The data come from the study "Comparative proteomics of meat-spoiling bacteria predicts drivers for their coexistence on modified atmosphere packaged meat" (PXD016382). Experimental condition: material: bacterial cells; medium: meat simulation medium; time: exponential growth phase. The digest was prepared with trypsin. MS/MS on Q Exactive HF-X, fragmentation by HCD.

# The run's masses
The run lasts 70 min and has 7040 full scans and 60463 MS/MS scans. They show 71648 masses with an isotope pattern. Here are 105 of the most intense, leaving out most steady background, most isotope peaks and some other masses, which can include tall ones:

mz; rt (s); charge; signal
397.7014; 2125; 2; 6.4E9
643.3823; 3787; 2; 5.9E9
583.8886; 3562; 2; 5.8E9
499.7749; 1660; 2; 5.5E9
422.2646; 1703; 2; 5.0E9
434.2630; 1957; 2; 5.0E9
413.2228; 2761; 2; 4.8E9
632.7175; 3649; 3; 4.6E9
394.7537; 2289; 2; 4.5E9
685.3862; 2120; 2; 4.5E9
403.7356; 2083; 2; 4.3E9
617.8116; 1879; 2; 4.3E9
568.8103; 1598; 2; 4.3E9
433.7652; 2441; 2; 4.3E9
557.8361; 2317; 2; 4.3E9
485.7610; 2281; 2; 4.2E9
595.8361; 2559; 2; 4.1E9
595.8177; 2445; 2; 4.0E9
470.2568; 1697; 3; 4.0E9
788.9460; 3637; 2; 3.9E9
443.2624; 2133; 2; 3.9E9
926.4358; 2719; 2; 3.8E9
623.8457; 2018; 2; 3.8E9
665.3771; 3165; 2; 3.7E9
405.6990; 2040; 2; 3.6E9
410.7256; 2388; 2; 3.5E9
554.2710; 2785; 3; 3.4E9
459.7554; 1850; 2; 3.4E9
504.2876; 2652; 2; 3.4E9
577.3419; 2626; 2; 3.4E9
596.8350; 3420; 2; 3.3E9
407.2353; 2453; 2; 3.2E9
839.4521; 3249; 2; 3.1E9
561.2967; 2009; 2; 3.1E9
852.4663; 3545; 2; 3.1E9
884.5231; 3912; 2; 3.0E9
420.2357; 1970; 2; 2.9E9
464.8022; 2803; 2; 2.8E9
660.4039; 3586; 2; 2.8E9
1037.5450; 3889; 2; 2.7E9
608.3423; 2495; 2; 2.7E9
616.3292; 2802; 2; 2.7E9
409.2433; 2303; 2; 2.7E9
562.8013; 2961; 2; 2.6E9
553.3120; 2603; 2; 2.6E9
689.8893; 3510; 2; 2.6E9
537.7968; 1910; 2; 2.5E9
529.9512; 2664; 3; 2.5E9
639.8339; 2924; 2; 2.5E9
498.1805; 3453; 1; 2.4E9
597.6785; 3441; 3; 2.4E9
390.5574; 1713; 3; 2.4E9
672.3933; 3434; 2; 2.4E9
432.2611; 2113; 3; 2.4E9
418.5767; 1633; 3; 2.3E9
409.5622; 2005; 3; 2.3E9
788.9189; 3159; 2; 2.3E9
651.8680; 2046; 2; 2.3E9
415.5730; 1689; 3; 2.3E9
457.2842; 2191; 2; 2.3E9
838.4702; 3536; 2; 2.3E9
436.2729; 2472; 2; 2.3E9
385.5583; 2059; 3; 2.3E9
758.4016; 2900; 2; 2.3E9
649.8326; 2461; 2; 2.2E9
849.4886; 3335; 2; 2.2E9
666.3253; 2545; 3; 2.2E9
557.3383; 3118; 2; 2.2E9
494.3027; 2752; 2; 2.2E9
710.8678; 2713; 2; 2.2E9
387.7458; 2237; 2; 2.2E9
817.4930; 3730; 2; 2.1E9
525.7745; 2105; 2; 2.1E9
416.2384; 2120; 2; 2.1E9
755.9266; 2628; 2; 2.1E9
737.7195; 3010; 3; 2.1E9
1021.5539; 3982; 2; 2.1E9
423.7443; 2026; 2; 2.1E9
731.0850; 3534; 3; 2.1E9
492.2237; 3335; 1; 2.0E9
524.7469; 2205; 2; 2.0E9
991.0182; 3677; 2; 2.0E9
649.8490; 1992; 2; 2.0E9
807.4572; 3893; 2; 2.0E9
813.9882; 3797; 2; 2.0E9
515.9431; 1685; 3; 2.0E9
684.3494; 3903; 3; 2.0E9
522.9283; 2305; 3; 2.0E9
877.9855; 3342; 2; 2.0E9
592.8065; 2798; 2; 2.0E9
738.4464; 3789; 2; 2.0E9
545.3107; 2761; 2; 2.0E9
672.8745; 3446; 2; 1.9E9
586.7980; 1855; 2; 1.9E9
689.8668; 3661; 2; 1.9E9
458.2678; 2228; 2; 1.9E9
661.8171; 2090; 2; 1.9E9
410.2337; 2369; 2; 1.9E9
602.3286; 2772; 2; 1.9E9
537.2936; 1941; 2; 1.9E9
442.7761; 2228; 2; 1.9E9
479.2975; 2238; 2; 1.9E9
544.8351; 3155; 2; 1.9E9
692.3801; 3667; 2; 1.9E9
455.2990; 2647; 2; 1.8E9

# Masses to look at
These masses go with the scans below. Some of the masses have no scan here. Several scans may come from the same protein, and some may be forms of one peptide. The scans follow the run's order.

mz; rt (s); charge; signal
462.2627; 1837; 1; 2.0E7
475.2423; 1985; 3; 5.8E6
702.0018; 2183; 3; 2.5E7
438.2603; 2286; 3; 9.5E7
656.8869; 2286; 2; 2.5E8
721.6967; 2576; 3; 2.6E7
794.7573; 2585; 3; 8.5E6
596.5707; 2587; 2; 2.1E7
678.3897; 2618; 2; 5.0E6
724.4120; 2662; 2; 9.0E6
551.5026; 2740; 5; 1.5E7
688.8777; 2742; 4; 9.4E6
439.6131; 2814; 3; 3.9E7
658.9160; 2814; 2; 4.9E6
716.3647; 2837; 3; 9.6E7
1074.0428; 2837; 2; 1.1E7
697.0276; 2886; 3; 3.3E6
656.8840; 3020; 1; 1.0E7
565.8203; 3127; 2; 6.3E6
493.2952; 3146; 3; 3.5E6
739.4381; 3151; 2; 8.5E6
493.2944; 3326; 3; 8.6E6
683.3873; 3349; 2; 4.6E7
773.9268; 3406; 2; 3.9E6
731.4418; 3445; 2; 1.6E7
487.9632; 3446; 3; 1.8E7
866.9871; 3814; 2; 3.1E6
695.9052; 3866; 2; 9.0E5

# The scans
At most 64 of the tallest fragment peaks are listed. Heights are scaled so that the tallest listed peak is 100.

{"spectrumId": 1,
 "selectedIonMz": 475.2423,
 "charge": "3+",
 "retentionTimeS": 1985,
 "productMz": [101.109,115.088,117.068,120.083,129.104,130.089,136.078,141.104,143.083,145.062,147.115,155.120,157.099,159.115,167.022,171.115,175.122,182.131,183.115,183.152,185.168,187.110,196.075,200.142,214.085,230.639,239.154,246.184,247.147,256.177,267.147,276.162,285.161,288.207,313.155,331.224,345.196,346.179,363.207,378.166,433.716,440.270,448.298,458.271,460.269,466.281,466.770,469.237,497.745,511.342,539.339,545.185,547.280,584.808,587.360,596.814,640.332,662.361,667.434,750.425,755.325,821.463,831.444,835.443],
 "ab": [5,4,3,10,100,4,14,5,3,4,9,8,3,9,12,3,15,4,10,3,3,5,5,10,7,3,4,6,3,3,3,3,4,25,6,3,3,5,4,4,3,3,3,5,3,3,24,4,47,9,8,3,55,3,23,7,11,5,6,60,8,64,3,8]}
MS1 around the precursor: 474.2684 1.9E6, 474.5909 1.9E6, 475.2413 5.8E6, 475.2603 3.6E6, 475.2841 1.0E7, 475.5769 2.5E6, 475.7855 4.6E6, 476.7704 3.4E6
Leading candidate: GSSVVGASGFDERR
How sure: confident, 98%
Source protein: Putative NAD-disulfide oxidoreductase (BTBSAS_220014, A0A2X0S4Y5)
Annotation:
547.280 y10 2+
497.745 y9 2+
175.122 y1
640.332 y12 2+
120.083 Imm-F
214.085 b3-H2O
596.814 y11 2+
313.155 b4-H2O
469.237 prec-H2O 3+
145.062 b2
460.269 y3
331.224 y2
230.639 y3 2+
117.068 a2
433.716 y7 2+

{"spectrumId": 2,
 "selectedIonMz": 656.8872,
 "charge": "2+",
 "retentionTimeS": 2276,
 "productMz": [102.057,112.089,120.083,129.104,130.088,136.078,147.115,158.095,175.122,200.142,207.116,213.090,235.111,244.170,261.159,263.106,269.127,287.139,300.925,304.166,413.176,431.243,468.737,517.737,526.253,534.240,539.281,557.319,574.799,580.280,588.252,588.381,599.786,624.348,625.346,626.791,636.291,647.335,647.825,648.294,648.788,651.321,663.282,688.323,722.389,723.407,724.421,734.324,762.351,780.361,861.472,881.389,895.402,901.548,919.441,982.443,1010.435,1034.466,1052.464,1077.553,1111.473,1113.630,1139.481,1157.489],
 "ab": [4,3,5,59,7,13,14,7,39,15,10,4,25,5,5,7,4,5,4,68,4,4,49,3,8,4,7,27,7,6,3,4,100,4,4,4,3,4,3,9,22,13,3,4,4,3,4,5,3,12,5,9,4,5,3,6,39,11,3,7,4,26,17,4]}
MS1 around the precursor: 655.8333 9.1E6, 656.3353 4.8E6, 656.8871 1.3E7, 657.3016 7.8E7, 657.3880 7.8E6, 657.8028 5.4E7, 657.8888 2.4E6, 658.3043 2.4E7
Leading candidate: AKPDAEITIINK
How sure: fairly confident, 90%
Source protein: Putative NAD-disulfide oxidoreductase (BTBSAS_220014, A0A2X0S4Y5)
Annotation:
129.104 y1-H2O
557.319 y10 2+
1113.630 y10
200.142 b2
147.115 y1
130.088 y1-NH3
261.159 y2
901.548 y8
588.381 y5
102.057 Imm-E
Apparently also in the isolation window: DFDREAFEER (2+, m/z 657.30): y1 175.122, b2 263.106, y2 304.166, b4 534.240, y4 580.280, y5 651.321, b5 663.282, b6 734.324, y6 780.361, b7 881.389, b8 1010.435, b9 1139.481

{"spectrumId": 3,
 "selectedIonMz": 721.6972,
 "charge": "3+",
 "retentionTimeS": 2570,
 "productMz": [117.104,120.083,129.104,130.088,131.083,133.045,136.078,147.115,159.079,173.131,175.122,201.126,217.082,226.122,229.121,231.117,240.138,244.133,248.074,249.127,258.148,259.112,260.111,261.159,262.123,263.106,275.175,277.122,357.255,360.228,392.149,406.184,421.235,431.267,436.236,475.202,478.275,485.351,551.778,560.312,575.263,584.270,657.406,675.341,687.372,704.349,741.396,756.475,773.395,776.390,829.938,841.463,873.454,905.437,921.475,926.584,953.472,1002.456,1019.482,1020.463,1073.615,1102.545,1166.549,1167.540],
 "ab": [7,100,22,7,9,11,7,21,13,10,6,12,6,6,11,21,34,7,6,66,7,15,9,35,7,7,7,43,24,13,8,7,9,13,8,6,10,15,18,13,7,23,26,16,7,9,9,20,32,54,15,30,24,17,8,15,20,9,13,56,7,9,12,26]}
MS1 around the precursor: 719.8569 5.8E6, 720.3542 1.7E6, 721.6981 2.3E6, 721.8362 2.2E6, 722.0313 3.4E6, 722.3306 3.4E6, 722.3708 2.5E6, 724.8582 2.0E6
Leading candidate: GTVC(cam)SLGDNDAM(ox)GLVGDKPLK
How sure: confident, 99%
Source protein: Putative NAD-disulfide oxidoreductase (BTBSAS_220014, A0A2X0S4Y5)
Annotation:
240.138 b3-H2O
773.395 y15 2+
657.406 y6
357.255 y3
873.454 y17 2+
129.104 y1-H2O
147.115 y1
756.475 y7
953.472 y18 2+
926.584 y9
829.938 y16 2+
485.351 y4
159.079 b2
133.045 Imm-C(cam)
131.083 a2
741.396 y15-CH4SO 2+
921.475 y18-CH4SO 2+
130.088 y1-NH3
258.148 b3
687.372 y13 2+
1073.615 y10
Apparently also in the isolation window: EFFNETDEAVNK (2+, m/z 721.84): y2 261.159, b2 277.122, y3 360.228, y4 431.267, y5 560.312, y6 675.341, y7 776.390, y8 905.437, y9 1019.482, y10 1166.549

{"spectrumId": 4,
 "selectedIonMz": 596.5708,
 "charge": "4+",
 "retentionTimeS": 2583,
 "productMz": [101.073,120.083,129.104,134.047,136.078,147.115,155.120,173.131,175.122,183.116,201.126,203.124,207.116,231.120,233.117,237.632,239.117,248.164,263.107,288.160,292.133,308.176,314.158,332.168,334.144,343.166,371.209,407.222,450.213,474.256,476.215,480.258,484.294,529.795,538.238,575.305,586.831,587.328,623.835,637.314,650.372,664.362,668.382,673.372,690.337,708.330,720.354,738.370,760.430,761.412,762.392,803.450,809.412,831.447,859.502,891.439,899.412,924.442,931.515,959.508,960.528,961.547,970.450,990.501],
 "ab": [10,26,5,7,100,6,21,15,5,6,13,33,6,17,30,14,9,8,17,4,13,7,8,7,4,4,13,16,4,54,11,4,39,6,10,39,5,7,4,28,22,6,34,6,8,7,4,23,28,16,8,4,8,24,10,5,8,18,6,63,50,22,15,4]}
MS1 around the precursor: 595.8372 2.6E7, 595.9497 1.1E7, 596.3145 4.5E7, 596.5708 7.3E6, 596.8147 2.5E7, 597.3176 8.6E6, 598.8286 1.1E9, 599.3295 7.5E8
Leading candidate: IGHPIKEATPDSVIYADGEELK at M+1
How sure: fairly confident, 85%
Not ruled out: something unlisted [doubtful, 15%]
Source protein: Putative NAD-disulfide oxidoreductase (BTBSAS_220014, A0A2X0S4Y5)
Annotation:
136.078 Imm-Y
575.305 y5
924.442 y8
690.337 y6
308.176 b3
147.115 y1
673.372 b13 2+
664.362 b13-H2O 2+
129.104 y1-H2O
623.835 b12 2+
288.160 y5 2+

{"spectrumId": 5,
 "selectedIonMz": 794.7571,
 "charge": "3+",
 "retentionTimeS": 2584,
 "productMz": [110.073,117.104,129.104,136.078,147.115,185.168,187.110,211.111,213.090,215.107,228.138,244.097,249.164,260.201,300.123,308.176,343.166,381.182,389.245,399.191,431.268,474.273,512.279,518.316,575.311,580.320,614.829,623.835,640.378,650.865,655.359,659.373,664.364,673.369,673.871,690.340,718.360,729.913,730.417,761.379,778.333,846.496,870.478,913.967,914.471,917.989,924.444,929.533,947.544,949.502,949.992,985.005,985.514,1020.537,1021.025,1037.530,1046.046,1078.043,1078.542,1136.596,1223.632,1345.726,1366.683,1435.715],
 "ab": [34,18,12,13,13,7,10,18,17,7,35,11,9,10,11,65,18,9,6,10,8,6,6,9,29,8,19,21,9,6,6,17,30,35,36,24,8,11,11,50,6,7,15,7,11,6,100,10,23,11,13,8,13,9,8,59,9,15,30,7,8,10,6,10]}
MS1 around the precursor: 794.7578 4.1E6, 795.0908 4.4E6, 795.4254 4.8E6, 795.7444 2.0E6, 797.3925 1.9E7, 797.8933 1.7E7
Leading candidate: IGHPIKEATPDSVIYADGEELK
How sure: confident, 99%
Source protein: Putative NAD-disulfide oxidoreductase (BTBSAS_220014, A0A2X0S4Y5)
Annotation:
924.444 y8
308.176 b3
1037.530 y9
761.379 y7
673.871 b13 2+ isotope
673.369 b13 2+
110.073 Imm-H
664.364 b13-H2O 2+
575.311 y5
690.340 y6
947.544 b9
623.835 b12 2+
614.829 b12-H2O 2+
213.090 internal PD
136.078 Imm-Y
147.115 y1
129.104 y1-H2O
730.417 b14 2+ isotope
729.913 b14 2+
300.123 internal PDS
244.097 internal ADG
260.201 y2
929.533 b9-H2O
187.110 internal SV
399.191 internal EATP
1345.726 b13
1435.715 y13
640.378 internal PIKEAT
518.316 b5
718.360 y13 2+
580.320 b11 2+
1223.632 y11
846.496 b8
1136.596 y10
389.245 y3
474.273 b9 2+
512.279 internal PDSVI

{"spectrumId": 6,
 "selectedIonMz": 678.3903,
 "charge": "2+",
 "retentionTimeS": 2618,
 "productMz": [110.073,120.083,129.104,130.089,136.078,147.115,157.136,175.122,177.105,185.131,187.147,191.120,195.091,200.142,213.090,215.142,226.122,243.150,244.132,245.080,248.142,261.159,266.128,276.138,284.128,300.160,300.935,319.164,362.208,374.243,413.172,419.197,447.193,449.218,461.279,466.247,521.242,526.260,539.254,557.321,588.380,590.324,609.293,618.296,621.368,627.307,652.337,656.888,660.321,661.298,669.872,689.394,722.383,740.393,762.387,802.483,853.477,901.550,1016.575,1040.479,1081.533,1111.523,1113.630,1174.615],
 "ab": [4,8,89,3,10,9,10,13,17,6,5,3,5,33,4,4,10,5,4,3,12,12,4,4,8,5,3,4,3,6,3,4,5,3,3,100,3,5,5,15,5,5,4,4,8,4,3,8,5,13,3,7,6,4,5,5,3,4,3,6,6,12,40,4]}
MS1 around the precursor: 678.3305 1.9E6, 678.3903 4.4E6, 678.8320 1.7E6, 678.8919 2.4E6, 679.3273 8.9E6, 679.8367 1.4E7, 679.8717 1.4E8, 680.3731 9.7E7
Against scan 2, the neutral mass is about 43.01 Da heavier. Shared peaks include that scan's y1, y2, y5, y8, y10 and y10 2+. Shifted by that mass: scan 2's b2 to 243.150.
Leading candidate: (carb)-AKPDAEITIINK
How sure: fairly confident, 85%
Not ruled out: something unlisted [doubtful, 15%]
Source protein: Putative NAD-disulfide oxidoreductase (BTBSAS_220014, A0A2X0S4Y5)
Annotation:
129.104 y1-H2O
1113.630 y10
557.321 y10 2+
261.159 y2
226.122 b2-NH3
147.115 y1
284.128 internal PDA
621.368 y11 2+
374.243 y3
243.150 b2
526.260 internal PDAEI
588.380 y5
627.307 internal PDAEIT
244.132 y2-NH3
901.550 y8
130.089 y1-NH3
413.172 internal PDAE
1016.575 y9
669.872 prec-NH3 2+

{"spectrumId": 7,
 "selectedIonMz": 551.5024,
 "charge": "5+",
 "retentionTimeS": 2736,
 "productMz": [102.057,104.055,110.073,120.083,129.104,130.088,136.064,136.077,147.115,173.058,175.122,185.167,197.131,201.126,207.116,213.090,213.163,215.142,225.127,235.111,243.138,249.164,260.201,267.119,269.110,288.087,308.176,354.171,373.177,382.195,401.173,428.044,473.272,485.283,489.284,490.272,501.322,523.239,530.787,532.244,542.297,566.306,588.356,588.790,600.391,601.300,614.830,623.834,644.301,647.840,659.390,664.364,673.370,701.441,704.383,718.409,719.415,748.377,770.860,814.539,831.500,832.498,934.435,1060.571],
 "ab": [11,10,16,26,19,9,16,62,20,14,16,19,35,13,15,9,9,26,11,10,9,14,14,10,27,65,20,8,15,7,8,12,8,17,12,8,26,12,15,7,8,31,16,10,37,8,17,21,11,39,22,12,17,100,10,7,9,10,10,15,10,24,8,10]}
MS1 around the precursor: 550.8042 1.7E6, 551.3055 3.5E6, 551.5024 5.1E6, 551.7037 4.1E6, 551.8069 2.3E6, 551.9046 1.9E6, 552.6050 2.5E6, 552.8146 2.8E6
Leading candidate: IGHPIKEATPDSVIYADGEELKEIK at M+1
How sure: fairly confident, 90%
Source protein: Putative NAD-disulfide oxidoreductase (BTBSAS_220014, A0A2X0S4Y5)
Annotation:
136.077 Imm-Y
647.840 y11 2+
566.306 y10 2+
623.834 b12 2+
147.115 y1
308.176 b3
129.104 y1-H2O
673.370 b13 2+
614.830 b12-H2O 2+
110.073 Imm-H
530.787 y9 2+
260.201 y2
664.364 b13-H2O 2+
102.057 Imm-E
704.383 y12 2+
1060.571 y9
130.088 y1-NH3
473.272 y8 2+
401.173 internal TPDS

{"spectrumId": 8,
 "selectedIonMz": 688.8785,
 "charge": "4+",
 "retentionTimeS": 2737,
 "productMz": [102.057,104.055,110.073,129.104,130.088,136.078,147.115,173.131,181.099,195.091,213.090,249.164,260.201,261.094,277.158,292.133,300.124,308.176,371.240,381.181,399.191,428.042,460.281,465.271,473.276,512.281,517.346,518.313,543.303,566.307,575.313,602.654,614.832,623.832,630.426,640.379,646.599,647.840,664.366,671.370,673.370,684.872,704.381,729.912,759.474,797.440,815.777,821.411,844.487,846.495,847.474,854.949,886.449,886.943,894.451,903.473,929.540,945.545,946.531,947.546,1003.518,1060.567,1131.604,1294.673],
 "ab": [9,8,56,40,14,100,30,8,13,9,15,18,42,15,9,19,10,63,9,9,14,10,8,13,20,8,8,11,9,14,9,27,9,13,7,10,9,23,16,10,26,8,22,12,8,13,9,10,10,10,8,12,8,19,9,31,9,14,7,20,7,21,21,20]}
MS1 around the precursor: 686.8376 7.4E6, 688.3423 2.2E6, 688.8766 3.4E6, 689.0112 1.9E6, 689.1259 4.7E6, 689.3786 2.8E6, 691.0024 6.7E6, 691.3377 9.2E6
Against scan 5, the neutral mass is about 370.24 Da heavier. The peaks in common include scan 5's b5, b8, b9, b12 2+, b13 2+, b14 2+, y1 and y2. Shifted by that mass: that scan's y3 to 759.474 (y6 here), y5 to 945.545 (y8 here), y6 to 1060.567 (y9 here), y7 to 1131.604 (y10 here), y8 to 1294.673 (y11 here).
Leading candidate: IGHPIKEATPDSVIYADGEELKEIK
How sure: confident, 99%
Source protein: Putative NAD-disulfide oxidoreductase (BTBSAS_220014, A0A2X0S4Y5)
Annotation:
136.078 Imm-Y
308.176 b3
110.073 Imm-H
260.201 y2
129.104 y1-H2O
903.473 y16 2+
147.115 y1
602.654 y16 3+
673.370 b13 2+
647.840 y11 2+
704.381 y12 2+
1060.567 y9
1131.604 y10
947.546 b9
1294.673 y11
473.276 y8 2+
249.164 internal IY-CO
664.366 b13-H2O 2+
213.090 internal PD
399.191 internal EATP
130.088 y1-NH3
566.307 y10 2+
945.545 y8
797.440 y14 2+
465.271 b9-H2O 2+
623.832 b12 2+
729.912 b14 2+
854.949 y15 2+
518.313 b5
300.124 internal PDS
640.379 internal PIKEAT
846.495 b8
929.540 b9-H2O
815.777 y22 3+
614.832 b12-H2O 2+
102.057 Imm-E
195.091 internal GH
277.158 internal IY
512.281 internal PDSVI
517.346 y4
759.474 y6
630.426 y5

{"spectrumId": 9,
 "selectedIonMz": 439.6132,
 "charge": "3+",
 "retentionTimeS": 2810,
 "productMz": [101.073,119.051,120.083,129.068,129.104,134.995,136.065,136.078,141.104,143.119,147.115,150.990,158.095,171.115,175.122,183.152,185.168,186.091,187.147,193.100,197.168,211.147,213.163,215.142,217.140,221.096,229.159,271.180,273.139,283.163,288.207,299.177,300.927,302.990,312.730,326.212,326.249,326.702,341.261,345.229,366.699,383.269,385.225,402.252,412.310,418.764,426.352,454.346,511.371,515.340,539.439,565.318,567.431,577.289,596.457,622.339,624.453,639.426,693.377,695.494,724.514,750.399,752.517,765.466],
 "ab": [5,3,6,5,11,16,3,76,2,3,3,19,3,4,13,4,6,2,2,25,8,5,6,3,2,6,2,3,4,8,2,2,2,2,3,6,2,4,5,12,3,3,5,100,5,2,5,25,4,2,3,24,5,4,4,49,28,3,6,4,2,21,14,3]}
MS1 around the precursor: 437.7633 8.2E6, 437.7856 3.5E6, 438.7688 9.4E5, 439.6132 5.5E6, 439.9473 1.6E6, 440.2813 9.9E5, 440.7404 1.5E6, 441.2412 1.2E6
Leading candidate: KIVILGAGYGGLR
How sure: confident, 99%
Source protein: Putative NAD-disulfide oxidoreductase (BTBSAS_220014, A0A2X0S4Y5)
Annotation:
402.252 y4
136.078 Imm-Y
622.339 y6
624.453 b6
454.346 b4
193.100 internal GY-CO
565.318 y5
750.399 y8
752.517 b8
175.122 y1
345.229 y3
283.163 y5 2+
693.377 y7
185.168 internal IV-CO
221.096 internal GY
213.163 internal IV
385.225 y4-NH3
341.261 b3
426.352 a4
129.068 internal GA
101.073 internal GA-CO
567.431 b5
695.494 b7
596.457 a6
171.115 internal LG
312.730 b6 2+
539.439 a5
383.269 internal VILG
158.095 y1-NH3
143.119 internal LG-CO
271.180 y2-NH3
299.177 internal LGAG
186.091 internal GAG
724.514 a8
288.207 y2
326.249 internal IVI

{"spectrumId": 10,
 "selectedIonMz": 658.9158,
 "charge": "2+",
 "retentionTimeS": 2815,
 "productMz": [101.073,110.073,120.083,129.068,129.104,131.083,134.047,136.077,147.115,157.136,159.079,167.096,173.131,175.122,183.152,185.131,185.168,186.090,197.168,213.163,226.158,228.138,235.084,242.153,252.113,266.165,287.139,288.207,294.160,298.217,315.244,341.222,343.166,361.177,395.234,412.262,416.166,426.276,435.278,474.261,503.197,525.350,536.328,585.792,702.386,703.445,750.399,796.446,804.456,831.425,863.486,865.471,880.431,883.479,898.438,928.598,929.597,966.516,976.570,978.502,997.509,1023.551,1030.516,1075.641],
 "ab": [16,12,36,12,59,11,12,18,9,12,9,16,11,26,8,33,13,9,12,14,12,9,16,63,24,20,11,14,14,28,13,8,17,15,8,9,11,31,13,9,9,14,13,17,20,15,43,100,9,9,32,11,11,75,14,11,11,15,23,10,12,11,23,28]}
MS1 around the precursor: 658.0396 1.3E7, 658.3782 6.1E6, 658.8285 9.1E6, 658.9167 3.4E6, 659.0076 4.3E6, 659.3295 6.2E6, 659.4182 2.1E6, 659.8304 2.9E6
The same neutral mass as scan 9, in a different charge state and at about the same time. Shared peaks include that scan's y1, y2 and y8.
Leading candidate: KIVILGAGYGGLR
How sure: confident, 99%
Source protein: Putative NAD-disulfide oxidoreductase (BTBSAS_220014, A0A2X0S4Y5)
Annotation:
750.399 y8
863.486 y9
1075.641 y11
175.122 y1
976.570 y10
136.077 Imm-Y
288.207 y2
Apparently also in the isolation window: GAGTM(ox)SPYTFLR (2+, m/z 658.83): b2 129.068, b3 186.090, b4 287.139, y3 435.278, y4 536.328, y6 796.446, y7 883.479, y8 1030.516

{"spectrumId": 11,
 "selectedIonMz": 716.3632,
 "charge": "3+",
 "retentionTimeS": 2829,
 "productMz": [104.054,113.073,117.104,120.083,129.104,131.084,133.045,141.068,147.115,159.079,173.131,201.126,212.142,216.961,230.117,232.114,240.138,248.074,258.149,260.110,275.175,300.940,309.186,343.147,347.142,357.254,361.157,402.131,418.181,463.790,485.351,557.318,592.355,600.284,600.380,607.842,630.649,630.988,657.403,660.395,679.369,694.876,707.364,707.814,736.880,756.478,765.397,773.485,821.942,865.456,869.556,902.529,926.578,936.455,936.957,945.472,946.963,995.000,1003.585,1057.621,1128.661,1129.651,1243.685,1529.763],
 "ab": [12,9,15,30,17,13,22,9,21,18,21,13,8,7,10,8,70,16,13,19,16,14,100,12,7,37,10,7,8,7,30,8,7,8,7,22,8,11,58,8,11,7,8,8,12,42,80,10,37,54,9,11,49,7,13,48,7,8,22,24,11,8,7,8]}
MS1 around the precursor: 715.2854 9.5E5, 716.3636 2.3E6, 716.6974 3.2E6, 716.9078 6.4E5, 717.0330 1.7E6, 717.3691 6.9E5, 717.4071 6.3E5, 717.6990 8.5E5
Compared with scan 3, this peptide measures about 16.00 Da lighter. Shared peaks include scan 3's b2, b3, y1, y3, y4, y6, y7 and y9. Moved by the same mass, divided by the ion's charge: that scan's y10 to 1057.621, y13 2+ to 679.369, y15 2+ to 765.397, y16 2+ to 821.942, y17 2+ to 865.456.
Leading candidate: GTVC(cam)SLGDNDAMGLVGDKPLK
How sure: confident, 99%
Source protein: Putative NAD-disulfide oxidoreductase (BTBSAS_220014, A0A2X0S4Y5)
Annotation:
765.397 y15 2+
240.138 b3-H2O
657.403 y6
865.456 y17 2+
926.578 y9
945.472 y18 2+
756.478 y7
357.254 y3
821.942 y16 2+
485.351 y4
1057.621 y10
133.045 Imm-C(cam)
147.115 y1
173.131 internal TV-CO
260.110 internal VC(cam)
159.079 b2
129.104 y1-H2O
248.074 internal C(cam)S
201.126 internal TV
936.957 y18-NH3 2+
131.084 a2
258.149 b3
343.147 internal TVC(cam)-H2O
104.054 Imm-M
736.880 y14 2+
1128.661 y11
630.988 y18 3+ isotope
679.369 y13 2+
361.157 internal TVC(cam)
869.556 y8
141.068 b2-H2O
418.181 b4
232.114 internal VC(cam)-CO
600.284 b6-H2O
995.000 y19 2+
630.649 y18 3+
463.790 y9 2+
402.131 internal GDND
600.380 y5
347.142 internal VC(cam)S
1243.685 y12

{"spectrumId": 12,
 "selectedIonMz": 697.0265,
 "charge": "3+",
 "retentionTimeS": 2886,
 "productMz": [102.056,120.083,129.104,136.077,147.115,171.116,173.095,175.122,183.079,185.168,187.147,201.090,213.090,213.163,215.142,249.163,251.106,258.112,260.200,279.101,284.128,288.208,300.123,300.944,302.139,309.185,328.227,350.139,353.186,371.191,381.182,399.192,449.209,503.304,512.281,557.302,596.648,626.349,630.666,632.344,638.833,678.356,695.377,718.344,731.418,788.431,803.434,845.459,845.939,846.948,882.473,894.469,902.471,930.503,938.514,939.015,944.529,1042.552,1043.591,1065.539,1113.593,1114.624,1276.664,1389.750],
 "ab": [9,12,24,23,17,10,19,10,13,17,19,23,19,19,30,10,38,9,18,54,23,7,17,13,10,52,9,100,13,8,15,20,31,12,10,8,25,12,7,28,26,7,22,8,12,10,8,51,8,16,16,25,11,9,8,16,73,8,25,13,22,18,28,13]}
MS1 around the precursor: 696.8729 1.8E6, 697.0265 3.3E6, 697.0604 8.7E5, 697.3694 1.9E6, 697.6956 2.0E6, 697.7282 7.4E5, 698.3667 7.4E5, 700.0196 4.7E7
Leading candidate: EATPDSVIYAD(-h2o)GEELKEIK
How sure: doubtful, 35%
Not ruled out: EATPDSVIYADGE(-h2o)ELKEIK [doubtful, 15%]; EATPDSVIYADGEE(-h2o)LKEIK [doubtful, 15%]; EATPDSVIYADGEELKE(-h2o)IK [doubtful, 15%]
Localization is not certain.
Source protein: Putative NAD-disulfide oxidoreductase (BTBSAS_220014, A0A2X0S4Y5)
Annotation, assuming the first:
1276.664 y11
638.833 y11 2+
894.469 y16 2+
596.648 y16 3+
129.104 y1-H2O
136.077 Imm-Y
284.128 b3-H2O
201.090 b2
695.377 y12 2+
1113.593 y10
399.192 b4
173.095 a2
260.200 y2
147.115 y1
300.123 internal PDS
381.182 b4-H2O
183.079 b2-H2O
1389.750 y12
302.139 b3
788.431 y14 2+
512.281 internal PDSVI
102.056 a1
1042.552 y9
845.939 y15 2+
557.302 y10 2+

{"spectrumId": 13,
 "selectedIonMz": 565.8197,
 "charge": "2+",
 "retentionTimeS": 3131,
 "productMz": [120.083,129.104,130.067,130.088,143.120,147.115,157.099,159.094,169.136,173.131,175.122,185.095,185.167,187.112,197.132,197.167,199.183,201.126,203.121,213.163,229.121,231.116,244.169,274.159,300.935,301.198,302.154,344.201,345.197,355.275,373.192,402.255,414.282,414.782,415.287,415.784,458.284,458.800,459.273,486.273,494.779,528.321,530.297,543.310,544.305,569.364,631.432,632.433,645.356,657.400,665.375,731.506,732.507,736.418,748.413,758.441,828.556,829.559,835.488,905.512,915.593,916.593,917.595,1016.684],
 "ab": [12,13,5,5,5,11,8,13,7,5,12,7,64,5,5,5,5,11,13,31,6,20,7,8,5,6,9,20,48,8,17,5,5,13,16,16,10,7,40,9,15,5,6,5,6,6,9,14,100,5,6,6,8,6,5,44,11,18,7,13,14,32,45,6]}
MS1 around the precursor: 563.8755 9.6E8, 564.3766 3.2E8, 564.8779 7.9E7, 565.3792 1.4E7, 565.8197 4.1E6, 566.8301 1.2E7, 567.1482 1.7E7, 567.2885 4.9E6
Leading candidate: AAT(-h2o)FIWGAGVR
How sure: fairly confident, 90%
Source protein: Putative NAD-disulfide oxidoreductase (BTBSAS_220014, A0A2X0S4Y5)
Annotation:
645.356 y6
345.197 a4
758.441 y7
459.273 y5
344.201 internal T(-h2o)FI
373.192 b4
494.779 y9 2+
159.094 Imm-W
905.512 y8
120.083 Imm-F
175.122 y1
458.284 a5
302.154 internal AT(-h2o)F
486.273 b5
530.297 y10 2+
402.255 y4

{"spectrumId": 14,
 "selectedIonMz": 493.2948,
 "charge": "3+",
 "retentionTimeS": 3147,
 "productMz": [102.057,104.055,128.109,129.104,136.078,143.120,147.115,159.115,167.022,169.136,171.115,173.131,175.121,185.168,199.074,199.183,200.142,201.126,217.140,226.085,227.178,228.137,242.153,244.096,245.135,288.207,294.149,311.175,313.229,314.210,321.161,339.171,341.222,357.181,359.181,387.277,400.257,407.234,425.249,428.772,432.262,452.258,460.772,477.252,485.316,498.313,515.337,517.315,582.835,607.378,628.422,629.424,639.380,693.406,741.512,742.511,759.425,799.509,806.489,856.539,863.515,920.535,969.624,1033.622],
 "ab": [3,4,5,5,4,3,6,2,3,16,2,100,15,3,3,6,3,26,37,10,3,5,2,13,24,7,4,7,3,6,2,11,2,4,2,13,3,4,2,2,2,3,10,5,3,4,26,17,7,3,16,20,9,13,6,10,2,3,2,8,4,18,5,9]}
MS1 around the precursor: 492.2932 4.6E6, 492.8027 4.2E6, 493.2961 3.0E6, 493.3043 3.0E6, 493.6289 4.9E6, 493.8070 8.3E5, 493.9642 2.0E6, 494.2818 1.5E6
Leading candidate: SILMLGGIGTM(ox)LKK
How sure: confident, 99%
Source protein: Putative NAD-disulfide oxidoreductase (BTBSAS_220014, A0A2X0S4Y5)
Annotation:
173.131 a2
217.140 internal LM-CO
201.126 b2
245.135 internal LM
920.535 y9
517.315 y10 2+
693.406 y6
460.772 y9 2+
639.380 y12 2+
1033.622 y10
856.539 y9-CH4SO
582.835 y11 2+
314.210 b3
147.115 y1
199.183 internal IL-CO
228.137 internal LGG
129.104 y1-H2O
969.624 y10-CH4SO
863.515 y8
104.055 Imm-M
485.316 y10-CH4SO 2+
607.378 y12-CH4SO 2+
143.120 internal LG-CO
452.258 y9-NH3 2+
227.178 internal IL
428.772 y9-CH4SO 2+
359.181 internal MLGG
341.222 internal LGGI
432.262 y8 2+
171.115 internal LG
806.489 y7

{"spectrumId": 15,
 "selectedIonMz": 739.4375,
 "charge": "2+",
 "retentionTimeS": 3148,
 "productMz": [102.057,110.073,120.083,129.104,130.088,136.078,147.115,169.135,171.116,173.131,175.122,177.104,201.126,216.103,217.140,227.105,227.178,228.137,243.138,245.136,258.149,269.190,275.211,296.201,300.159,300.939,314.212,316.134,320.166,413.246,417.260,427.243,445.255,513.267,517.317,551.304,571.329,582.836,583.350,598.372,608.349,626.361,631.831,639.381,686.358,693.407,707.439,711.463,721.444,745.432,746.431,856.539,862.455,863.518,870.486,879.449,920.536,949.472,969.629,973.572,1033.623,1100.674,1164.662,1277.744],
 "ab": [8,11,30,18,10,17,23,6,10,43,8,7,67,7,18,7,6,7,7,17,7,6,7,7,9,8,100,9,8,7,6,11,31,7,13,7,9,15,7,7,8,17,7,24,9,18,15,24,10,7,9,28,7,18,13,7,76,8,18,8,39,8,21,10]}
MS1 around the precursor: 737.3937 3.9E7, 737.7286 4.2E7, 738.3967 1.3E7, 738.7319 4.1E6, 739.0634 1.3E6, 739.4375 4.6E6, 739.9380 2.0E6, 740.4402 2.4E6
The same neutral mass as scan 14, at another charge and at about the same time. Shared peaks include that scan's y1, y6, y8, y9, y10, y10 2+, y11 2+ and y12 2+.
Leading candidate: SILMLGGIGTM(ox)LKK
How sure: confident, 99%
Source protein: Putative NAD-disulfide oxidoreductase (BTBSAS_220014, A0A2X0S4Y5)
Annotation:
314.212 b3
920.536 y9
201.126 b2
173.131 a2
1033.623 y10
445.255 b4
856.539 y9-CH4SO
639.381 y12 2+
147.115 y1
1164.662 y11
969.629 y10-CH4SO
129.104 y1-H2O
693.407 y6
217.140 internal LM-CO
863.518 y8
245.136 internal LM
707.439 prec-CH4SO 2+
582.836 y11 2+
517.317 y10 2+
427.243 b4-H2O
130.088 y1-NH3
171.116 internal LG
1277.744 y12
228.137 internal LGG
296.201 b3-H2O
275.211 y2
227.178 internal IL
417.260 a4

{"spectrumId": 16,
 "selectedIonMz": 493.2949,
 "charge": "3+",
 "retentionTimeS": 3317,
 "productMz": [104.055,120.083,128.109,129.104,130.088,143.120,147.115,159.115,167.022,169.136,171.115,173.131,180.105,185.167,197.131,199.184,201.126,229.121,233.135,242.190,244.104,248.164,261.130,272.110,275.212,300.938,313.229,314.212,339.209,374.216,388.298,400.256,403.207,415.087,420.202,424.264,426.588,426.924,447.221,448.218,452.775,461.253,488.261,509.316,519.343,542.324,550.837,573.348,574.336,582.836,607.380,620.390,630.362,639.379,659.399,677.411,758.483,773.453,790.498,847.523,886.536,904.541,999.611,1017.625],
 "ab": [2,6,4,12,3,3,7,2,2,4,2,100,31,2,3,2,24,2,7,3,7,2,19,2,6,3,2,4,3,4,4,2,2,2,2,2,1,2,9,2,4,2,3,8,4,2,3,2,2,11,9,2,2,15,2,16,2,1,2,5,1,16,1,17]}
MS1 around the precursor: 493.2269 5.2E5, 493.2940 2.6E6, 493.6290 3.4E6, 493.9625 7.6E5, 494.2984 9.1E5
The same precursor as scan 14, but 3 min later. A modification may sit on another residue here, which would move the fragments between the two sites. The peaks in common include scan 14's b2, b3, y1, y11 2+ and y12 2+.
Leading candidate: SILM(ox)LGGIGTMLKK
How sure: confident, 99%
Source protein: Putative NAD-disulfide oxidoreductase (BTBSAS_220014, A0A2X0S4Y5)
Annotation:
173.131 a2
201.126 b2
261.130 internal LM(ox)
1017.625 y10
904.541 y9
677.411 y6
639.379 y12 2+
129.104 y1-H2O
582.836 y11 2+
607.380 y12-CH4SO 2+
509.316 y10 2+
233.135 internal LM(ox)-CO
147.115 y1
275.212 y2
847.523 y8
452.775 y9 2+
374.216 internal ILM(ox)
519.343 y4
314.212 b3
388.298 y3
130.088 y1-NH3
550.837 y11-CH4SO 2+
143.120 internal LG-CO
339.209 y6 2+
242.190 internal LK
424.264 y8 2+
461.253 b4
620.390 y5
659.399 y6-H2O
403.207 internal IGTM
104.055 Imm-M
426.924 y12 3+ isotope
790.498 y7
171.115 internal LG
574.336 b5
886.536 y9-H2O
999.611 y10-H2O
426.588 y12 3+

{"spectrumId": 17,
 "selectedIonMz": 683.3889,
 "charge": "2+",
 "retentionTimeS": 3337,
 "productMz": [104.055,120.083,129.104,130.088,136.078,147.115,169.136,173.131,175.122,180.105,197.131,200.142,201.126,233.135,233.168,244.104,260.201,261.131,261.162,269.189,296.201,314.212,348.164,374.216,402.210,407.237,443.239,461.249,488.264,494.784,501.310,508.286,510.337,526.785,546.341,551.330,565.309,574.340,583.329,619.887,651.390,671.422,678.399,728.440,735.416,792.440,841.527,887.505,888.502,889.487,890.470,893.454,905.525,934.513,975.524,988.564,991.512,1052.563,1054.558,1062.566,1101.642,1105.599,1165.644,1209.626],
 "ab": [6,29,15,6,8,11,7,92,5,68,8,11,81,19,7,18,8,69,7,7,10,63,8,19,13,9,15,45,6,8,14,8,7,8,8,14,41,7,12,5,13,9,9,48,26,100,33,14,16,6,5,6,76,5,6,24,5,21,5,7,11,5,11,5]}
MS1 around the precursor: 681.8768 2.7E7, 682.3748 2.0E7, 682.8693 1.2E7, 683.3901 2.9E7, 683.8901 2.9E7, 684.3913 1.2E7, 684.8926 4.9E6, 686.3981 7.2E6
Relative to scan 15, this peptide measures about 112.10 Da lighter. Recurring here: scan 15's b2, b3 and y1. Moved by the same mass, divided by the ion's charge: scan 15's y11 to 1052.563 (y10 here), y11 2+ to 526.785 (y10 2+ here), y12 to 1165.644 (y11 here), y12 2+ to 583.329 (y11 2+ here).
Leading candidate: SILM(ox)LGGIGTM(ox)LK
How sure: confident, 99%
Source protein: Putative NAD-disulfide oxidoreductase (BTBSAS_220014, A0A2X0S4Y5)
Annotation:
792.440 y8
173.131 a2
201.126 b2
905.525 y9
261.131 internal LM(ox)
314.212 b3
728.440 y8-CH4SO
461.249 b4
565.309 y5
841.527 y9-CH4SO
735.416 y7
988.564 y10-CH4SO
1052.563 y10
233.135 internal LM(ox)-CO
374.216 internal ILM(ox)
888.502 y9-NH3
129.104 y1-H2O
443.239 b4-H2O
551.330 y11-CH4SO 2+
501.310 y5-CH4SO
651.390 prec-CH4SO 2+
583.329 y11 2+
147.115 y1
1101.642 y11-CH4SO
1165.644 y11
296.201 b3-H2O
671.422 y7-CH4SO
678.399 y6
407.237 y3
260.201 y2
526.785 y10 2+
508.286 y4
546.341 a5
494.784 y10-CH4SO 2+
510.337 b5-CH4SO
574.340 b5
104.055 Imm-M
130.088 y1-NH3

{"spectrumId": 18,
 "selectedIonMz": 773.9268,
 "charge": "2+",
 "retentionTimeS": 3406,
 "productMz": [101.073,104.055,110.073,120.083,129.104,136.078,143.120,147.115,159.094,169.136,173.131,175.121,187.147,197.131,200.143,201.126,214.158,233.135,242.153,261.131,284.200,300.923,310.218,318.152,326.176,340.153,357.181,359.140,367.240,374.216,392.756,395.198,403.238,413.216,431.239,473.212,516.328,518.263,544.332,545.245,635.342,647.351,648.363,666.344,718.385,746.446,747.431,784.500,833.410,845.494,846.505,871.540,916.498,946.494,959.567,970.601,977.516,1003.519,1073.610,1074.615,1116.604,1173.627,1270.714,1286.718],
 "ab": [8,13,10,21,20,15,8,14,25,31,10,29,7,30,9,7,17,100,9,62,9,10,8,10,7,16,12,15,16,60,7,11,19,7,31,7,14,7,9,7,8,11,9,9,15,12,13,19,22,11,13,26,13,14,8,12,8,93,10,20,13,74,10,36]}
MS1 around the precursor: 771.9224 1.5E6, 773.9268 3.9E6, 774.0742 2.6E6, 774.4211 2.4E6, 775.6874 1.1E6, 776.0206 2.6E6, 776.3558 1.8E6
Leading candidate: M(ox)IIGIGIDTVDLDR
How sure: fairly confident, 90%
Source protein: Holo-[acyl-carrier-protein] synthase (acpS, A0A1D2KMV0)
Annotation:
233.135 a2
1003.519 y9
1173.627 y11
261.131 b2
374.216 b3
1286.718 y12
431.239 b4
197.131 b2-CH4SO
175.121 y1
833.410 y7
403.238 y3
367.240 b4-CH4SO
718.385 y6
946.494 y8
1116.604 y10
104.055 Imm-M
173.131 internal TV-CO
284.200 internal IIG
310.218 b3-CH4SO
635.342 y12-NH3 2+
518.263 y4
201.126 internal TV

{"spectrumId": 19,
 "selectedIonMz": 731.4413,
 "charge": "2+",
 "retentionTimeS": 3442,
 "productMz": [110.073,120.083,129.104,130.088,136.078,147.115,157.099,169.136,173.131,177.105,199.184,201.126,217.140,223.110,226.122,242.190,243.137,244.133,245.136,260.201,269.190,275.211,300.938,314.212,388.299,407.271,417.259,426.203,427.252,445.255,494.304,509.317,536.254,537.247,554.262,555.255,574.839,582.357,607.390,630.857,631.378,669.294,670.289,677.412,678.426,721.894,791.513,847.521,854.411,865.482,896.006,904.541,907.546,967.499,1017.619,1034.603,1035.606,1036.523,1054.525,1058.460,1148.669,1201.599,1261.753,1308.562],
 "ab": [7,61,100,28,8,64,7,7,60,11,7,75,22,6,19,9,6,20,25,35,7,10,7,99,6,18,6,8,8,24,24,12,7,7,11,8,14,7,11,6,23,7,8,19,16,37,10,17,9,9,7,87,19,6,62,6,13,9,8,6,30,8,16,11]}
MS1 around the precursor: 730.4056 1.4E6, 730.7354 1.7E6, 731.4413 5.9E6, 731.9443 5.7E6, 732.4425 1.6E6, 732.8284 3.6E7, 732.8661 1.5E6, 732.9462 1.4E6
Compared with scan 15, this peptide measures about 15.99 Da lighter. The peaks in common include that scan's b2, b3, b4, y1 and y2. Shifted by that mass, divided by the ion's charge: scan 15's y6 to 677.412, y8 to 847.521, y9 to 904.541, y10 to 1017.619, y10 2+ to 509.317.
Leading candidate: SILMLGGIGTMLKK
How sure: confident, 99%
Source protein: Putative NAD-disulfide oxidoreductase (BTBSAS_220014, A0A2X0S4Y5)
Annotation:
129.104 y1-H2O
314.212 b3
904.541 y9
201.126 b2
147.115 y1
1017.619 y10
173.131 a2
1148.669 y11
130.088 y1-NH3
245.136 internal LM
445.255 b4
631.378 y12 2+
217.140 internal LM-CO
677.412 y6
847.521 y8
1261.753 y12
574.839 y11 2+
509.317 y10 2+
275.211 y2
242.190 internal LK
388.299 y3
417.259 a4

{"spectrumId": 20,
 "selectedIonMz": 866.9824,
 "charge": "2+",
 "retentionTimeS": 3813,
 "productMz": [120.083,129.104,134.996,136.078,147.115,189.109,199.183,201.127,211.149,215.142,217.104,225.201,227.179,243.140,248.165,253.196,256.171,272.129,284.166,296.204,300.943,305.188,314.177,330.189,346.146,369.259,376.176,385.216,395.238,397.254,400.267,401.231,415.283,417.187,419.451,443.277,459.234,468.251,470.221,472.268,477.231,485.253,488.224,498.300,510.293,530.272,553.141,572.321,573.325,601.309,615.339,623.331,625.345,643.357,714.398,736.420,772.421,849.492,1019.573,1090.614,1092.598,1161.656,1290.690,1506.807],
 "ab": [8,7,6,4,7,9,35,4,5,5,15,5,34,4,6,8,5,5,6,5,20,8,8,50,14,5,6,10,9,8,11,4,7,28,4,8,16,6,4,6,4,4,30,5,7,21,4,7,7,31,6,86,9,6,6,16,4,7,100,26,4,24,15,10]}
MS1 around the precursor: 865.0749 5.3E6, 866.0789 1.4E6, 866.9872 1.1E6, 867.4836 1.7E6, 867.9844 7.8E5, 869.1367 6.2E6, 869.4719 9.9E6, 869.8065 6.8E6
Leading candidate: IICIEAAPSVLPMFTK
How sure: confident, 99%
Source protein: Putative NAD-disulfide oxidoreductase (BTBSAS_220014, A0A2X0S4Y5)
Annotation:
1019.573 y9
623.331 y5
330.189 b3
199.183 a2
227.179 b2
417.187 internal CIEA
1090.614 y10
1161.656 y11
459.234 internal ICIE
736.420 y6
217.104 internal IC
1290.690 y12
346.146 internal CIE
385.216 internal IEAA
1506.807 y14
189.109 internal IC-CO
395.238 y3
625.345 b6-H2O
443.277 b4
120.083 Imm-F
397.254 internal PSVL
314.177 internal IEA
415.283 a4
129.104 y1-H2O
147.115 y1
572.321 b5
510.293 y9 2+
714.398 b7
284.166 internal PSV
643.357 b6
376.176 internal PMF
248.165 y2
215.142 internal IE-CO
211.149 internal LP
272.129 internal EAA
243.140 internal IE

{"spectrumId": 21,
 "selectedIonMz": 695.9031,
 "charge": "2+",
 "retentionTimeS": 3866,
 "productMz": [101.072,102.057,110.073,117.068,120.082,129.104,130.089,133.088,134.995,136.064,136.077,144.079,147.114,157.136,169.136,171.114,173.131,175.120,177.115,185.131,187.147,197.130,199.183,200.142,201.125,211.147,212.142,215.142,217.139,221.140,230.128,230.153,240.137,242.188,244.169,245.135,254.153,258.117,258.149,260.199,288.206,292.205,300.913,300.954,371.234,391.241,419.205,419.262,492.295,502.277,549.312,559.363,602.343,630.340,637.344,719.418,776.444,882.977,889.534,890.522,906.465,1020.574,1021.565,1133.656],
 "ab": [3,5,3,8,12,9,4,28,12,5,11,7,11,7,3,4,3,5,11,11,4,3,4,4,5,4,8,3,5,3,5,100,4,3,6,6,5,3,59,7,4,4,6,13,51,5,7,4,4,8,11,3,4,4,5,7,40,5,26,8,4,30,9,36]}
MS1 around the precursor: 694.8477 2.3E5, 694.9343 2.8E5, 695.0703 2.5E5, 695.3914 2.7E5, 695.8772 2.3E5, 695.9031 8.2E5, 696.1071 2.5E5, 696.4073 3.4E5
Relative to scan 14, this peptide measures about 87.07 Da lighter. Recurring here: that scan's y1. Moved by the same mass: scan 14's y7 to 719.418, y8 to 776.444.
Leading candidate: (cam)-SILMLGGIGTMLK
How sure: leaning, 65%
Not ruled out: something unlisted [doubtful, 35%]
Source protein: Putative NAD-disulfide oxidoreductase (BTBSAS_220014, A0A2X0S4Y5), if the peptide is right
Annotation:
230.153 a2
258.149 b2
371.234 b3
776.444 y8
1133.656 y11
1020.574 y10
889.534 y9
549.312 y5
147.114 y1
129.104 y1-H2O
502.277 b4
117.068 a1
719.418 y7
260.199 y2
245.135 internal LM
217.139 internal LM-CO
391.241 y3
171.114 internal LG
130.089 y1-NH3
492.295 y4
240.137 b2-H2O
242.188 y2-H2O

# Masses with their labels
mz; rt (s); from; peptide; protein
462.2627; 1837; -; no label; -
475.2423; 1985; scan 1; GSSVVGASGFDERR; Putative NAD-disulfide oxidoreductase (A0A2X0S4Y5)
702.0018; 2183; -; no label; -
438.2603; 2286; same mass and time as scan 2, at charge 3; AKPDAEITIINK; Putative NAD-disulfide oxidoreductase (A0A2X0S4Y5)
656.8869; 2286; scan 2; AKPDAEITIINK; Putative NAD-disulfide oxidoreductase (A0A2X0S4Y5)
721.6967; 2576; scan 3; GTVC(cam)SLGDNDAM(ox)GLVGDKPLK; Putative NAD-disulfide oxidoreductase (A0A2X0S4Y5)
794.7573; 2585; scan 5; IGHPIKEATPDSVIYADGEELK; Putative NAD-disulfide oxidoreductase (A0A2X0S4Y5)
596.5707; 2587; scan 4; IGHPIKEATPDSVIYADGEELK at M+1; Putative NAD-disulfide oxidoreductase (A0A2X0S4Y5)
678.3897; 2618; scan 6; (carb)-AKPDAEITIINK; Putative NAD-disulfide oxidoreductase (A0A2X0S4Y5)
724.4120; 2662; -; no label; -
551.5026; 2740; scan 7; IGHPIKEATPDSVIYADGEELKEIK at M+1; Putative NAD-disulfide oxidoreductase (A0A2X0S4Y5)
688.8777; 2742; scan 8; IGHPIKEATPDSVIYADGEELKEIK; Putative NAD-disulfide oxidoreductase (A0A2X0S4Y5)
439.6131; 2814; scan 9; KIVILGAGYGGLR; Putative NAD-disulfide oxidoreductase (A0A2X0S4Y5)
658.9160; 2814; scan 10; KIVILGAGYGGLR; Putative NAD-disulfide oxidoreductase (A0A2X0S4Y5)
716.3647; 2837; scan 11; GTVC(cam)SLGDNDAMGLVGDKPLK; Putative NAD-disulfide oxidoreductase (A0A2X0S4Y5)
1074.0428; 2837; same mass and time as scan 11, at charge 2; GTVC(cam)SLGDNDAMGLVGDKPLK; Putative NAD-disulfide oxidoreductase (A0A2X0S4Y5)
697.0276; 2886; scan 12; EATPDSVIYAD(-h2o)GEELKEIK (site uncertain); Putative NAD-disulfide oxidoreductase (A0A2X0S4Y5)
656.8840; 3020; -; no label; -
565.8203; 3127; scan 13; AAT(-h2o)FIWGAGVR; Putative NAD-disulfide oxidoreductase (A0A2X0S4Y5)
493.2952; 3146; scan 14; SILMLGGIGTM(ox)LKK; Putative NAD-disulfide oxidoreductase (A0A2X0S4Y5)
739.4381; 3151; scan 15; SILMLGGIGTM(ox)LKK; Putative NAD-disulfide oxidoreductase (A0A2X0S4Y5)
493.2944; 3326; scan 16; SILM(ox)LGGIGTMLKK; Putative NAD-disulfide oxidoreductase (A0A2X0S4Y5)
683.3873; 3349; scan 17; SILM(ox)LGGIGTM(ox)LK; Putative NAD-disulfide oxidoreductase (A0A2X0S4Y5)
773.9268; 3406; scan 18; M(ox)IIGIGIDTVDLDR; acpS
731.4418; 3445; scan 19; SILMLGGIGTMLKK; Putative NAD-disulfide oxidoreductase (A0A2X0S4Y5)
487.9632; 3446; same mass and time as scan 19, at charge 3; SILMLGGIGTMLKK; Putative NAD-disulfide oxidoreductase (A0A2X0S4Y5)
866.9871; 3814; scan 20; IICIEAAPSVLPMFTK; Putative NAD-disulfide oxidoreductase (A0A2X0S4Y5)
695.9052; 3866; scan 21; (cam)-SILMLGGIGTMLK (uncertain); Putative NAD-disulfide oxidoreductase (A0A2X0S4Y5), if the peptide is right

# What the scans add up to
- Scans 1, 2, 3, 4, 5, 6, 7, 8, 9, 10, 11, 12, 13, 14, 15, 16, 17, 19 and 20: 11 peptides of Putative NAD-disulfide oxidoreductase (BTBSAS_220014, A0A2X0S4Y5). These scans cover residues 5-17, 25-36, 191-206, 225-274, 345-365 and 380-393 of its 400 residues. Scan 21 may belong here too.